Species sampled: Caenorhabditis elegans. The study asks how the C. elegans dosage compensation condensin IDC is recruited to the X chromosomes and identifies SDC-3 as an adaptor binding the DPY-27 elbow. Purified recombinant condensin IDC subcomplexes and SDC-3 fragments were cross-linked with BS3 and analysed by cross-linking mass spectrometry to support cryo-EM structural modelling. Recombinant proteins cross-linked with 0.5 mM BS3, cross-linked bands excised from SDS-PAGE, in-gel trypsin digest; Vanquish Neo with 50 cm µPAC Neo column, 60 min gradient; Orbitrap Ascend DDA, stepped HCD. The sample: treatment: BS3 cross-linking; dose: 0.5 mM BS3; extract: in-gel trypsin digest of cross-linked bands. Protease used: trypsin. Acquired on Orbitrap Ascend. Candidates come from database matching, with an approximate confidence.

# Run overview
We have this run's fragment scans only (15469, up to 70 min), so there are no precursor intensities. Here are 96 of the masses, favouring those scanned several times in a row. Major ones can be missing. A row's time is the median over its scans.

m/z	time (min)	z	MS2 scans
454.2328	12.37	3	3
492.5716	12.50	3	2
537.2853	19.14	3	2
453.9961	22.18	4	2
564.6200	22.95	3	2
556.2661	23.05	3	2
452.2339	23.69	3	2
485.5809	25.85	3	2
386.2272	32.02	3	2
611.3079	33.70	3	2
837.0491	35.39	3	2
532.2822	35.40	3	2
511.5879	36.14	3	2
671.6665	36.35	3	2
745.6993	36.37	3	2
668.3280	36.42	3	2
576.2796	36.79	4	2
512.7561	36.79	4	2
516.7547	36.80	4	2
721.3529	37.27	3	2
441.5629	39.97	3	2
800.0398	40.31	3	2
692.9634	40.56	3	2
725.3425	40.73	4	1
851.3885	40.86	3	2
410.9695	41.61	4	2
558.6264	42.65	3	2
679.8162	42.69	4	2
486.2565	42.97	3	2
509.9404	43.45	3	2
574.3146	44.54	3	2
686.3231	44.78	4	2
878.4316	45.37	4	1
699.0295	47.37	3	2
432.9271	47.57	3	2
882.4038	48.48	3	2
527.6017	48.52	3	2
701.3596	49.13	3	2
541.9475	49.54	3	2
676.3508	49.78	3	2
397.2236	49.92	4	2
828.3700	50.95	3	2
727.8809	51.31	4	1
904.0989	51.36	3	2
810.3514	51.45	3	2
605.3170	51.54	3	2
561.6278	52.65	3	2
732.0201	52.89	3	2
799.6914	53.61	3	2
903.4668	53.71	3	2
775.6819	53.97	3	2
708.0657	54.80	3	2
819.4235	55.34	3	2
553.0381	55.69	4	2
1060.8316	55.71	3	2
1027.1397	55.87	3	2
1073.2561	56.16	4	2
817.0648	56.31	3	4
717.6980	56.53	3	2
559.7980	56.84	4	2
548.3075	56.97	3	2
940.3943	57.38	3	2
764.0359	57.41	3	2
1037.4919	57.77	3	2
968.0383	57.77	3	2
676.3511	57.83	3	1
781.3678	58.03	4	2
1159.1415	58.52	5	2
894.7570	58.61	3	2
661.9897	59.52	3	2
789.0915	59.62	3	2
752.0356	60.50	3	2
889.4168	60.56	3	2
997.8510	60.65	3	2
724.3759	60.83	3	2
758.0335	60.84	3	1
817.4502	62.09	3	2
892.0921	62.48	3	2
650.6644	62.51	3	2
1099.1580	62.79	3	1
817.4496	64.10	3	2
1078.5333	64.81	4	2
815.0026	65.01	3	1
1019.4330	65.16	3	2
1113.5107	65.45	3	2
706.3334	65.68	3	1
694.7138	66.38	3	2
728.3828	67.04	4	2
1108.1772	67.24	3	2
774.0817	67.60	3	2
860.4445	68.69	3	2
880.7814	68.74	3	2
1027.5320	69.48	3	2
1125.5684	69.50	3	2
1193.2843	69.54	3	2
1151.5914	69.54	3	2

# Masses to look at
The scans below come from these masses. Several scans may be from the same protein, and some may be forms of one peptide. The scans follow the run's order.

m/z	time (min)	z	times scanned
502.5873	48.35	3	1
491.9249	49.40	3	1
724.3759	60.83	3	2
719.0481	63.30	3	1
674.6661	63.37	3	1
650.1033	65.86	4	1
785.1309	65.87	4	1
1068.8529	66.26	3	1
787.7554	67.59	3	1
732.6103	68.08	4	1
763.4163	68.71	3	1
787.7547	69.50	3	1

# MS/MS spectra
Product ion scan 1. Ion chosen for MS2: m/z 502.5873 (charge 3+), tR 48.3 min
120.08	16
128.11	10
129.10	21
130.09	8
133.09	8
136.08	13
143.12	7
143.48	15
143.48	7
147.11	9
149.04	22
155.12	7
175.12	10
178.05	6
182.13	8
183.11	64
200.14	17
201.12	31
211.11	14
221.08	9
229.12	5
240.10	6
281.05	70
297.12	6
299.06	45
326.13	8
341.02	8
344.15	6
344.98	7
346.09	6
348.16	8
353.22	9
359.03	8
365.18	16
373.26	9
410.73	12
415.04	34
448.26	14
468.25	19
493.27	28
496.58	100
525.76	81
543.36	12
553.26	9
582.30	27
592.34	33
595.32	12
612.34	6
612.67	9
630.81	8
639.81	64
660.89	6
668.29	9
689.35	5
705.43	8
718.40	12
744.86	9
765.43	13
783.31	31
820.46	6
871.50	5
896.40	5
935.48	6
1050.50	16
Matched peaks: y1-18 129.10 | y1-17 130.09 | y1 147.11 | a2 200.14 | int. DL-28 201.12 | b2-17 211.11 | int. DL 229.12 | b3-17 326.13 | int. DLD 344.15 | int. DDD 346.09 | y2-17 348.16 | y5(2+) 353.22 | y2 365.18 | y6(2+) 410.73 | y7(2+) 468.25 | y3 493.27 | precursor-18(3+) 496.58 | y8(2+) 525.76 | b5-18 553.26 | y9(2+) 582.30 | y4 592.34 | y10-18(2+) 630.81 | y10(2+) 639.81 | b6-18 668.29 | y11(2+) 689.35 | y5 705.43 | b7-18 783.31 | y6 820.46 | b8-18 896.40 | y7 935.48 | y8 1050.50
Candidate: QVDLDDDIVKW[+31.9898]K - strong, 90%
Protein: Condensin complex subunit 1 (dpy-28, Q9U2M1)

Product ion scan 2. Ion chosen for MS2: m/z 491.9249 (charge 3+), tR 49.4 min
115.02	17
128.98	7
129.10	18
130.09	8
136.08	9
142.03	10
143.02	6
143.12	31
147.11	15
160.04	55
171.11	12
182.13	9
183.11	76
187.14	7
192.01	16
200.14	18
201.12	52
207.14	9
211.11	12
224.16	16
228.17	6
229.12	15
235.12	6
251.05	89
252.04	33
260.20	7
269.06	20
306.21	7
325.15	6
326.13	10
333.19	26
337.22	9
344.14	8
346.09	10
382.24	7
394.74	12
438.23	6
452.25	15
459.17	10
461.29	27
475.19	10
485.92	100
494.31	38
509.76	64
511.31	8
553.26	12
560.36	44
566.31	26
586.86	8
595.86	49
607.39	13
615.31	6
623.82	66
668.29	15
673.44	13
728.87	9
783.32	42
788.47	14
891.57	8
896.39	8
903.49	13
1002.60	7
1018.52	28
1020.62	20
Relative to scan 1, this peptide measures about 31.99 Da lighter. The peaks in common include that scan's y1. Shifted by that mass, divided by the ion's charge: scan 1's y2 to 333.19, y3 to 461.29, y4 to 560.36, y5 to 673.44, y5(2+) to 337.22.
Matched peaks: y1-18 129.10 | y1-17 130.09 | y1 147.11 | a2 200.14 | int. DL-28 201.12 | b2-17 211.11 | int. VK 228.17 | int. DL 229.12 | b3-18 325.15 | b3-17 326.13 | y2 333.19 | y5(2+) 337.22 | int. DLD 344.14 | int. DDD 346.09 | y6(2+) 394.74 | b4-18 438.23 | y7(2+) 452.25 | int. DLDD 459.17 | y3 461.29 | precursor-18(3+) 485.92 | y8(2+) 509.76 | b5-18 553.26 | y4 560.36 | y9(2+) 566.31 | y10-17(2+) 615.31 | y10(2+) 623.82 | b6-18 668.29 | y5 673.44 | b7-18 783.32 | y6 788.47 | b8-18 896.39 | y7 903.49 | y8 1018.52
Candidate: QVDLDDDIVKWK - very strong, 99%
Protein: Condensin complex subunit 1 (dpy-28, Q9U2M1)

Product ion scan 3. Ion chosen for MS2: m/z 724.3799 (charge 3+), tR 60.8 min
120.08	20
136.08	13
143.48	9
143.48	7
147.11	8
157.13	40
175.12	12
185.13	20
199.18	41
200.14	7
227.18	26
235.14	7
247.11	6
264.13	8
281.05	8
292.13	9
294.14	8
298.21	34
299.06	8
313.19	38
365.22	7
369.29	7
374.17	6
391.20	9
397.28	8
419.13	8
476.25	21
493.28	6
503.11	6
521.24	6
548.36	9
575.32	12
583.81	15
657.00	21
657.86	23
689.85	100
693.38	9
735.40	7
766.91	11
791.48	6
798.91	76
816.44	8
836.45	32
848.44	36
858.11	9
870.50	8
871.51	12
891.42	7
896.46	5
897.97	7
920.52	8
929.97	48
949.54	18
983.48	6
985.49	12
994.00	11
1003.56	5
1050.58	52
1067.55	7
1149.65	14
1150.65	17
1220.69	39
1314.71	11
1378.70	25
Matched peaks: imm. F 120.08 | imm. Y 136.08 | a2 157.13 | y1 175.12 | b2 185.13 | int. LL-28 199.18 | int. LL 227.18 | int. QY-28 264.13 | int. QY 292.13 | b3 313.19 | int. QYV 391.20 | b4 476.25 | y4 548.36 | b5 575.32 | y9(2+) 583.81 | y11-64(2+) 657.86 | y11(2+) 689.85 | y13-64(2+) 766.91 | y6 791.48 | y13(2+) 798.91 | y14-64(2+) 816.44 | y14(2+) 848.44 | y15-64(2+) 897.97 | y7 920.52 | y15(2+) 929.97 | y16-17(2+) 985.49 | y16(2+) 994.00 | y8-64 1003.56 | y8 1067.55 | y11-64 1314.71 | y11 1378.70
Candidate: AIQYVFAPDVM[+15.9949]EKDFLLR - very strong, 99%
Protein: Condensin complex subunit 1 (dpy-28, Q9U2M1)

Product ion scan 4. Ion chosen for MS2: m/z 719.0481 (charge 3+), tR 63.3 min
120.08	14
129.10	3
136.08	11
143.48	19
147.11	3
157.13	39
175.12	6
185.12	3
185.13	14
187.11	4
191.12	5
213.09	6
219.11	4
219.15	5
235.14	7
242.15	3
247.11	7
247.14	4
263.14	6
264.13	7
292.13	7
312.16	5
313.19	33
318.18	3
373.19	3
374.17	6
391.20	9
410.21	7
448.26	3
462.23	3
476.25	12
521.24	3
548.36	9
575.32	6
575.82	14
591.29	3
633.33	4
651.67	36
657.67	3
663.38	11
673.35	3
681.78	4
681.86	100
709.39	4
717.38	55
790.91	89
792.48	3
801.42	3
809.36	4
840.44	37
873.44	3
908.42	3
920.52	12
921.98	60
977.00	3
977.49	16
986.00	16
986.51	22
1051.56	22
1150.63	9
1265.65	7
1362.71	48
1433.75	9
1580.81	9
Relative to scan 3, this peptide measures about 16.00 Da lighter. The peaks in common include scan 3's b2, b3, b4, b5, y1, y4 and y7. Moved by the same mass, divided by the ion's charge: that scan's y8 to 1051.56, y9(2+) to 575.82, y11 to 1362.71, y11(2+) to 681.86, y13(2+) to 790.91.
Matched peaks: imm. F 120.08 | imm. Y 136.08 | a2 157.13 | y1 175.12 | b2 185.13 | int. FA-28 191.12 | int. PD 213.09 | int. FA 219.11 | int. VF-28 219.15 | int. YV-28 235.14 | int. IQ 242.15 | int. VF 247.14 | int. YV 263.14 | int. QY-28 264.13 | int. QY 292.13 | int. PDV 312.16 | b3 313.19 | int. VFA 318.18 | int. QYV 391.20 | int. YVF 410.21 | a4 448.26 | b4 476.25 | y4 548.36 | b5 575.32 | y9(2+) 575.82 | y10(2+) 633.33 | y16(3+) 657.67 | y5 663.38 | y11-17(2+) 673.35 | y11(2+) 681.86 | y12(2+) 717.38 | y13(2+) 790.91 | y14(2+) 840.44 | b8-17 873.44 | y7 920.52 | y15(2+) 921.98 | y16-18(2+) 977.00 | y16-17(2+) 977.49 | y16(2+) 986.00 | y16(2+) 13C 986.51 | y8 1051.56 | y9 1150.63 | y10 1265.65 | y11 1362.71 | y12 1433.75 | y13 1580.81
Candidate: AIQYVFAPDVMEKDFLLR - very strong, 99%
Protein: Condensin complex subunit 1 (dpy-28, Q9U2M1)

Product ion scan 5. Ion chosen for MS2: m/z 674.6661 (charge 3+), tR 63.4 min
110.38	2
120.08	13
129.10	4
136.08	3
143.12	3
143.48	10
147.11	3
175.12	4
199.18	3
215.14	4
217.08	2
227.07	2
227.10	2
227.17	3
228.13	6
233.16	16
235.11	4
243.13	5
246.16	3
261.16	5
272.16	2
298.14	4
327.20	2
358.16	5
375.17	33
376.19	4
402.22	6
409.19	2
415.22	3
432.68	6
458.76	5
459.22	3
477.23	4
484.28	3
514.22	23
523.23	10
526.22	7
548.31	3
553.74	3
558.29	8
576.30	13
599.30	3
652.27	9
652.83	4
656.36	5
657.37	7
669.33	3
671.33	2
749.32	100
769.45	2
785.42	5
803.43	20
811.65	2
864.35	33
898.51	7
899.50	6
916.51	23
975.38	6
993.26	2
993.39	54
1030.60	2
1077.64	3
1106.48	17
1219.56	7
Matched peaks: imm. F 120.08 | y1 175.12 | int. LL-28 199.18 | int. LE-28 215.14 | int. DT 217.08 | int. PE 227.10 | int. LL 227.17 | int. VQ 228.13 | a2 233.16 | int. LE 243.13 | y2 246.16 | b2 261.16 | int. VVQ 327.20 | int. LED 358.16 | y6(2+) 375.17 | b3 376.19 | y3 409.19 | int. DTVV 415.22 | y7(2+) 432.68 | b4-18 459.22 | b4 477.23 | int. QLLE 484.28 | y4 523.23 | a5 548.31 | y9(2+) 553.74 | b5-18 558.29 | b5 576.30 | y5 652.27 | b6-18 657.37 | y6 749.32 | b7-18 785.42 | b7 803.43 | y7 864.35 | b8-18 898.51 | b8 916.51 | y8-18 975.38 | y8 993.39 | y9 1106.48 | y10 1219.56
Candidate: FLDTVVQLLEDPENM[+31.9898]AR - strong, 90%
Protein: Condensin complex subunit 1 (dpy-28, Q9U2M1)

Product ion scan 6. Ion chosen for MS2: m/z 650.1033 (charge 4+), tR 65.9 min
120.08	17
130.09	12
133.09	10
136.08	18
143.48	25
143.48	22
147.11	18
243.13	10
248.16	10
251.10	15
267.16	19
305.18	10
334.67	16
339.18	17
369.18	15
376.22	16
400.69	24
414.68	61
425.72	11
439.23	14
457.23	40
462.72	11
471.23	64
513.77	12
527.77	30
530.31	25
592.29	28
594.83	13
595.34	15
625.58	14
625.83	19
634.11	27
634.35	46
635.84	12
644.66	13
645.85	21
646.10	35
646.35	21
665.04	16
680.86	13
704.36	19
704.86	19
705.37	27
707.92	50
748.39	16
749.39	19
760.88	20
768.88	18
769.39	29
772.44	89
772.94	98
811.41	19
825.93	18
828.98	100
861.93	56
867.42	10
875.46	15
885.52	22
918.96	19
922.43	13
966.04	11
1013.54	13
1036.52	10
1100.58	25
Matched peaks: y1-17 130.09 | y1 147.11 | int. LE 243.13 | y2 248.16 | y3 305.18 | b5(2+) 334.67 | y4 376.22 | b6(2+) 414.68 | b7-17(2+) 462.72 | b7(2+) 471.23 | b8(2+) 527.77 | y10(2+) 530.31 | b9(2+) 592.29 | y11(2+) 594.83 | y11(2+) 13C 595.34 | precursor-64(4+) 634.11 | precursor-64(4+) 13C 634.35 | precursor-17(4+) 645.85 | precursor-17(4+) 13C 646.10 | precursor-17(4+) 13C2 646.35 | b11(2+) 705.37 | y13(2+) 707.92 | b12-18(2+) 760.88 | y14(2+) 772.44 | y14(2+) 13C 772.94 | y15(2+) 828.98 | y16(2+) 885.52 | b8-18 1036.52
Candidate: HRM[+15.9949]INC[+57.0215]LLELLELRVDTVAGTK - very strong, 99%
Protein: Condensin complex subunit 1 (dpy-28, Q9U2M1)

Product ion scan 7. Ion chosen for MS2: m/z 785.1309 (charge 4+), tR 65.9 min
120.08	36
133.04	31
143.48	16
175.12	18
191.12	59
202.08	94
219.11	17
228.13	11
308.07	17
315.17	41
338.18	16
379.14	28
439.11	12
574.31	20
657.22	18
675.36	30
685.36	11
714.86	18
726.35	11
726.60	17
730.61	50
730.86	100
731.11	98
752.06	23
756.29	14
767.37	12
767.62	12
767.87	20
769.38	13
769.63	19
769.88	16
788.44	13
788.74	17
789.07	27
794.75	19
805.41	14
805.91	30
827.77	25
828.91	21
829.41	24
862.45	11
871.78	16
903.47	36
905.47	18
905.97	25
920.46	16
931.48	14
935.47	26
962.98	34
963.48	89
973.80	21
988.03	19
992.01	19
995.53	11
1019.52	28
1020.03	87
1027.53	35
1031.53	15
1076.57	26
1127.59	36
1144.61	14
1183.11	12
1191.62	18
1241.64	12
Matched peaks: imm. F 120.08 | imm. C(cam) 133.04 | y1 175.12 | a2 191.12 | b2 219.11 | int. VQS 315.17 | y2 338.18 | b3 379.14 | int. C[+57.0215]MM[+15.9949] 439.11 | y4 574.31 | b5 657.22 | y5 675.36 | y17(3+) 685.36 | y24(4+) 730.61 | y24(4+) 13C 730.86 | y24(4+) 13C2 731.11 | y19(3+) 752.06 | b6 756.29 | y25(4+) 767.37 | y25(4+) 13C 767.62 | y25(4+) 13C2 767.87 | y6 788.44 | y20(3+) 794.75 | y21(3+) 827.77 | y13(2+) 828.91 | y13(2+) 13C 829.41 | y7 903.47 | y23(3+) 920.46 | y15(2+) 935.47 | y24(3+) 973.80 | y16(2+) 992.01 | y17-64(2+) 995.53 | y17(2+) 1027.53 | y8 1031.53 | y19(2+) 1127.59 | y9 1144.61 | y20-17(2+) 1183.11 | y20(2+) 1191.62
Candidate: AFC[+57.0215]MM[+15.9949]VQSLAINVHDLM[+15.9949]LQDITHVYR - weak, 60%; AFC[+57.0215]M[+15.9949]MVQSLAINVHDLM[+15.9949]LQDITHVYR - very weak, 35%
Positional isomers that this scan does not fully resolve.
Protein: Condensin complex subunit 1 (dpy-28, Q9U2M1)

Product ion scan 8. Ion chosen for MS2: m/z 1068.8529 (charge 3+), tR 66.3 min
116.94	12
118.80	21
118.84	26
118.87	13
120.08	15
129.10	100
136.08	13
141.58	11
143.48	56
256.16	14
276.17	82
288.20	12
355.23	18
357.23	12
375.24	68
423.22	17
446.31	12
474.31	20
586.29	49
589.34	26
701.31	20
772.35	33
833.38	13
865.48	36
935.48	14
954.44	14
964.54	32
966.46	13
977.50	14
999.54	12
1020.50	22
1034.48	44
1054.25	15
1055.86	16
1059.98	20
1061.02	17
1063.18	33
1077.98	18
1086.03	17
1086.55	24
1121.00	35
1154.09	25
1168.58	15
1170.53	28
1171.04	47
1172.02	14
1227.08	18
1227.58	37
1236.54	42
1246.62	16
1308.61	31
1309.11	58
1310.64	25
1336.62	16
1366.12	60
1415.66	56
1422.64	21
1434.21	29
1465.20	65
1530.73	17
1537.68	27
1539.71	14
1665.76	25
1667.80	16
Matched peaks: imm. F 120.08 | y1-18 129.10 | imm. Y 136.08 | b2 276.17 | b3-18 357.23 | b3 375.24 | y3 423.22 | a4 446.31 | b4 474.31 | y4 586.29 | b5 589.34 | y5 701.31 | y6 772.35 | y14(2+) 833.38 | b7 865.48 | b17(2+) 935.48 | b8 964.54 | y8 1034.48 | precursor-17(3+) 1063.18 | b20(2+) 1086.03 | y20(2+) 1121.00 | y21(2+) 1170.53 | y21(2+) 13C 1171.04 | y22(2+) 1227.08 | y22(2+) 13C 1227.58 | y10 1236.54 | y23(2+) 1308.61 | y23(2+) 13C 1309.11 | y24(2+) 1366.12 | y25(2+) 1415.66 | y12 1422.64 | b26(2+) 1465.20 | y13 1537.68 | y14 1665.76
Candidate: FKVVDYLVSC[+57.0215]SGALKDSVSDYVADYFEK - very strong, 99%
Protein: Condensin complex subunit 1 (dpy-28, Q9U2M1)

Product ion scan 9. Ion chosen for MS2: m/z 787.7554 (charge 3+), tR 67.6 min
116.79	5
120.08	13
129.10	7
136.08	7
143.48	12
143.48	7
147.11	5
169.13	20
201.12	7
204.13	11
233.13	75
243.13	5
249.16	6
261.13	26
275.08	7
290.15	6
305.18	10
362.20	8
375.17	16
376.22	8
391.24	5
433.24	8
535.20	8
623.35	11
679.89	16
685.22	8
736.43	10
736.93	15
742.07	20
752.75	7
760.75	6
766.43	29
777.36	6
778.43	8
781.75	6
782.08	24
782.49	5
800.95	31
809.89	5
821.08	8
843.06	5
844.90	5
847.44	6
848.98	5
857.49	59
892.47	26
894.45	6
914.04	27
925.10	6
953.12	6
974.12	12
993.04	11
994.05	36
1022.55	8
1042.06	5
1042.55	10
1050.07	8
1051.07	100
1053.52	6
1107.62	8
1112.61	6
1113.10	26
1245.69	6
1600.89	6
Matched peaks: y1-18 129.10 | y1 147.11 | int. TV 201.12 | a2 233.13 | int. LE 243.13 | b2 261.13 | int. NC[+57.0215] 275.08 | y3 305.18 | b3 375.17 | y4 376.22 | b4 535.20 | y11(2+) 623.35 | y12(2+) 679.89 | y13(2+) 736.43 | y13(2+) 13C 736.93 | precursor-64(3+) 766.43 | precursor-18(3+) 781.75 | precursor-17(3+) 782.08 | y14(2+) 800.95 | y15-17(2+) 848.98 | y15(2+) 857.49 | y16(2+) 914.04 | y17(2+) 994.05 | y18-18(2+) 1042.06 | y18-17(2+) 1042.55 | y18(2+) 1051.07 | y19(2+) 1107.62 | y11 1245.69 | y14 1600.89
Candidate: M[+15.9949]INC[+57.0215]LLELLELRVD[+57.0215]TVAGTK - very weak, 30%; M[+15.9949]INC[+57.0215]LLELLELRVDTVAGTK[+57.0215] - very weak, 25%; M[+15.9949]INC[+57.0215]LLELLE[+57.0215]LRVDTVAGTK - very weak, 5%
Positional isomers that this scan does not fully resolve.
Protein: Condensin complex subunit 1 (dpy-28, Q9U2M1), if the peptide is right

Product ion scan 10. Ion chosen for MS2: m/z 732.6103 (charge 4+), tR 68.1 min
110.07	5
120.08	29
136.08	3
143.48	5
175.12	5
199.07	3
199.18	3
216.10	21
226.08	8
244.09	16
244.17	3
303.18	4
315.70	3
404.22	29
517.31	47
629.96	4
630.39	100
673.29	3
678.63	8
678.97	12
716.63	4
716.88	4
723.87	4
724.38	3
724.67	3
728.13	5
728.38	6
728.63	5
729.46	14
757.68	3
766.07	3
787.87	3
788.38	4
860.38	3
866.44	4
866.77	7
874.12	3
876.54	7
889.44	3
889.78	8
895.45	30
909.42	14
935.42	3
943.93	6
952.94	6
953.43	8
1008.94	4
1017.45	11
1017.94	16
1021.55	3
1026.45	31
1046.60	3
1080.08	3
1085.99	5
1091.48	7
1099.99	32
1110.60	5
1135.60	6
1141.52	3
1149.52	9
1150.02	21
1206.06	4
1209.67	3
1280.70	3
Matched peaks: imm. H 110.07 | imm. F 120.08 | y1 175.12 | a2 216.10 | b2-18 226.08 | b2 244.09 | y2 303.18 | y5(2+) 315.70 | y3 404.22 | y4 517.31 | y5 630.39 | y6 729.46 | y20(3+) 766.07 | y23(3+) 866.44 | y23(3+) 13C 866.77 | y7 876.54 | y24(3+) 895.45 | b17(2+) 909.42 | b18-18(2+) 943.93 | b18(2+) 952.94 | b18(2+) 13C 953.43 | b19-18(2+) 1017.45 | b19-17(2+) 1017.94 | b19(2+) 1026.45 | y9-64 1046.60 | y19(2+) 1080.08 | b20-17(2+) 1091.48 | b20(2+) 1099.99 | y9 1110.60 | b21(2+) 1149.52 | b21(2+) 13C 1150.02 | b22(2+) 1206.06 | y10 1209.67 | y11 1280.70
Candidate: NESGEDHSVDVELVHAVSM[+15.9949]FVILTQR - very strong, 99%
Protein: Condensin complex subunit 1 (dpy-28, Q9U2M1)

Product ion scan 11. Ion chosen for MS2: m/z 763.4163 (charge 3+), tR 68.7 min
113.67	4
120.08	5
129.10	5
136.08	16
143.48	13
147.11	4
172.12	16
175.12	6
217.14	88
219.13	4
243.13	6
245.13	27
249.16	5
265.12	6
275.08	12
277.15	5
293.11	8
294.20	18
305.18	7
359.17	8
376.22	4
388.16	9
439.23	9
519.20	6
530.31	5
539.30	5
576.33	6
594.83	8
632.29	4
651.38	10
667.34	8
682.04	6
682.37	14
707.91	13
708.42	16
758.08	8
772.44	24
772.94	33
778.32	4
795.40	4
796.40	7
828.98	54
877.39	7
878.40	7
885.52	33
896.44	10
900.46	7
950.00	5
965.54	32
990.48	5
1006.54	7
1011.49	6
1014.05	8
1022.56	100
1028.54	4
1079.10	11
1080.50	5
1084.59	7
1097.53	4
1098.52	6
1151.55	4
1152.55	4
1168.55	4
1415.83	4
Relative to scan 6, this peptide measures about 309.16 Da lighter. Shared peaks include that scan's y3, y4, y10(2+), y11(2+), y13(2+), y14(2+), y15(2+) and y16(2+).
Matched peaks: y1-18 129.10 | y1 147.11 | a2 217.14 | int. LE 243.13 | b2 245.13 | int. NC[+57.0215] 275.08 | y3 305.18 | b3 359.17 | y4 376.22 | int. INC[+57.0215] 388.16 | b4 519.20 | y10(2+) 530.31 | y6 576.33 | y11(2+) 594.83 | b5 632.29 | y12(2+) 651.38 | y18(3+) 682.04 | y13(2+) 707.91 | y13(2+) 13C 708.42 | y14(2+) 772.44 | y14(2+) 13C 772.94 | y15(2+) 828.98 | y16(2+) 885.52 | y17(2+) 965.54 | y18-17(2+) 1014.05 | y18(2+) 1022.56 | y19(2+) 1079.10
Candidate: MINC[+57.0215]LLELLELRVDTVAGTK - very strong, 99%
Protein: Condensin complex subunit 1 (dpy-28, Q9U2M1)
Likely interfering peptide: YELDQEVIEASNTQEVTYR (3+, m/z 763.03): y1 175.12 | b2 293.11 | y3 439.23 | y5 667.34 | y6 795.40 | b7 877.39 | b8 990.48 | y9 1097.53 | y10 1168.55

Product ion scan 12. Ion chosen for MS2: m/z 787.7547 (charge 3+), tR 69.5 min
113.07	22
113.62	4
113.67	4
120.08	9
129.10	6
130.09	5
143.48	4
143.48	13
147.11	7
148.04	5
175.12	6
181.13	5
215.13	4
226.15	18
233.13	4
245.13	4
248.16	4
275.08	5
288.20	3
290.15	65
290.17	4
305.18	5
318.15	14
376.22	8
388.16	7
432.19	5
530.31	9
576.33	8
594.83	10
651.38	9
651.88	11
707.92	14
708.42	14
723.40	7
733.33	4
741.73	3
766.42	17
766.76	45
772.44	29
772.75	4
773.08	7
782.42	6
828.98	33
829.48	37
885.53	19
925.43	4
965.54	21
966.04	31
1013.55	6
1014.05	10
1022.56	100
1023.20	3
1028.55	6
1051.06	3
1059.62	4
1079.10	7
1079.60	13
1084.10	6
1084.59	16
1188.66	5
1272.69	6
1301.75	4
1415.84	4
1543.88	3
Compared with scan 11, this peptide measures about 73.02 Da heavier. Recurring here: that scan's y12(2+), y13(2+), y14(2+), y15(2+), y16(2+), y17(2+), y18(2+) and y19(2+). Shifted by that mass: scan 11's b2 to 318.15, b3 to 432.19.
Matched peaks: y1-18 129.10 | y1-17 130.09 | y1 147.11 | y2 248.16 | int. NC[+57.0215] 275.08 | a2 290.15 | y3 305.18 | b2 318.15 | y4 376.22 | int. INC[+57.0215] 388.16 | b3 432.19 | y10(2+) 530.31 | y6 576.33 | y11(2+) 594.83 | y12(2+) 651.38 | y12(2+) 13C 651.88 | y13(2+) 707.92 | y13(2+) 13C 708.42 | precursor-64(3+) 766.42 | y14(2+) 772.44 | y15(2+) 828.98 | y15(2+) 13C 829.48 | y16(2+) 885.53 | y17(2+) 965.54 | y17(2+) 13C 966.04 | y18-18(2+) 1013.55 | y18-17(2+) 1014.05 | y18(2+) 1022.56 | y10 1059.62 | y19(2+) 1079.10 | y19(2+) 13C 1079.60 | y11 1188.66 | y12 1301.75 | y14 1543.88
Candidate: [+57.0215]-M[+15.9949]INC[+57.0215]LLELLELRVDTVAGTK - strong, 85%
Protein: Condensin complex subunit 1 (dpy-28, Q9U2M1)

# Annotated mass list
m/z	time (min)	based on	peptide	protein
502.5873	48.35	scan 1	QVDLDDDIVKW[+31.9898]K	dpy-28
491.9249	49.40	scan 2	QVDLDDDIVKWK	dpy-28
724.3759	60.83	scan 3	AIQYVFAPDVM[+15.9949]EKDFLLR	dpy-28
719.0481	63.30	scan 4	AIQYVFAPDVMEKDFLLR	dpy-28
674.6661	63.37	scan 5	FLDTVVQLLEDPENM[+31.9898]AR	dpy-28
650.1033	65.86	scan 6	HRM[+15.9949]INC[+57.0215]LLELLELRVDTVAGTK	dpy-28
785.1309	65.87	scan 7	AFC[+57.0215]MM[+15.9949]VQSLAINVHDLM[+15.9949]LQDITHVYR (site uncertain)	dpy-28
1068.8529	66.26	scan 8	FKVVDYLVSC[+57.0215]SGALKDSVSDYVADYFEK	dpy-28
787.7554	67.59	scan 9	M[+15.9949]INC[+57.0215]LLELLELRVD[+57.0215]TVAGTK (only a guess)	dpy-28, if the peptide is right
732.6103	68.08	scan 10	NESGEDHSVDVELVHAVSM[+15.9949]FVILTQR	dpy-28
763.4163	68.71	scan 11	MINC[+57.0215]LLELLELRVDTVAGTK	dpy-28
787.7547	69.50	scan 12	[+57.0215]-M[+15.9949]INC[+57.0215]LLELLELRVDTVAGTK	dpy-28

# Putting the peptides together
- Scans 1, 2, 3, 4, 5, 6, 7, 8, 10, 11 and 12: 8 peptides of Condensin complex subunit 1 (dpy-28, Q9U2M1). These scans cover residues 107-160, 190-201, 206-227, 230-264 and 360-385 of its 1499 residues. Scan 9 may belong here too.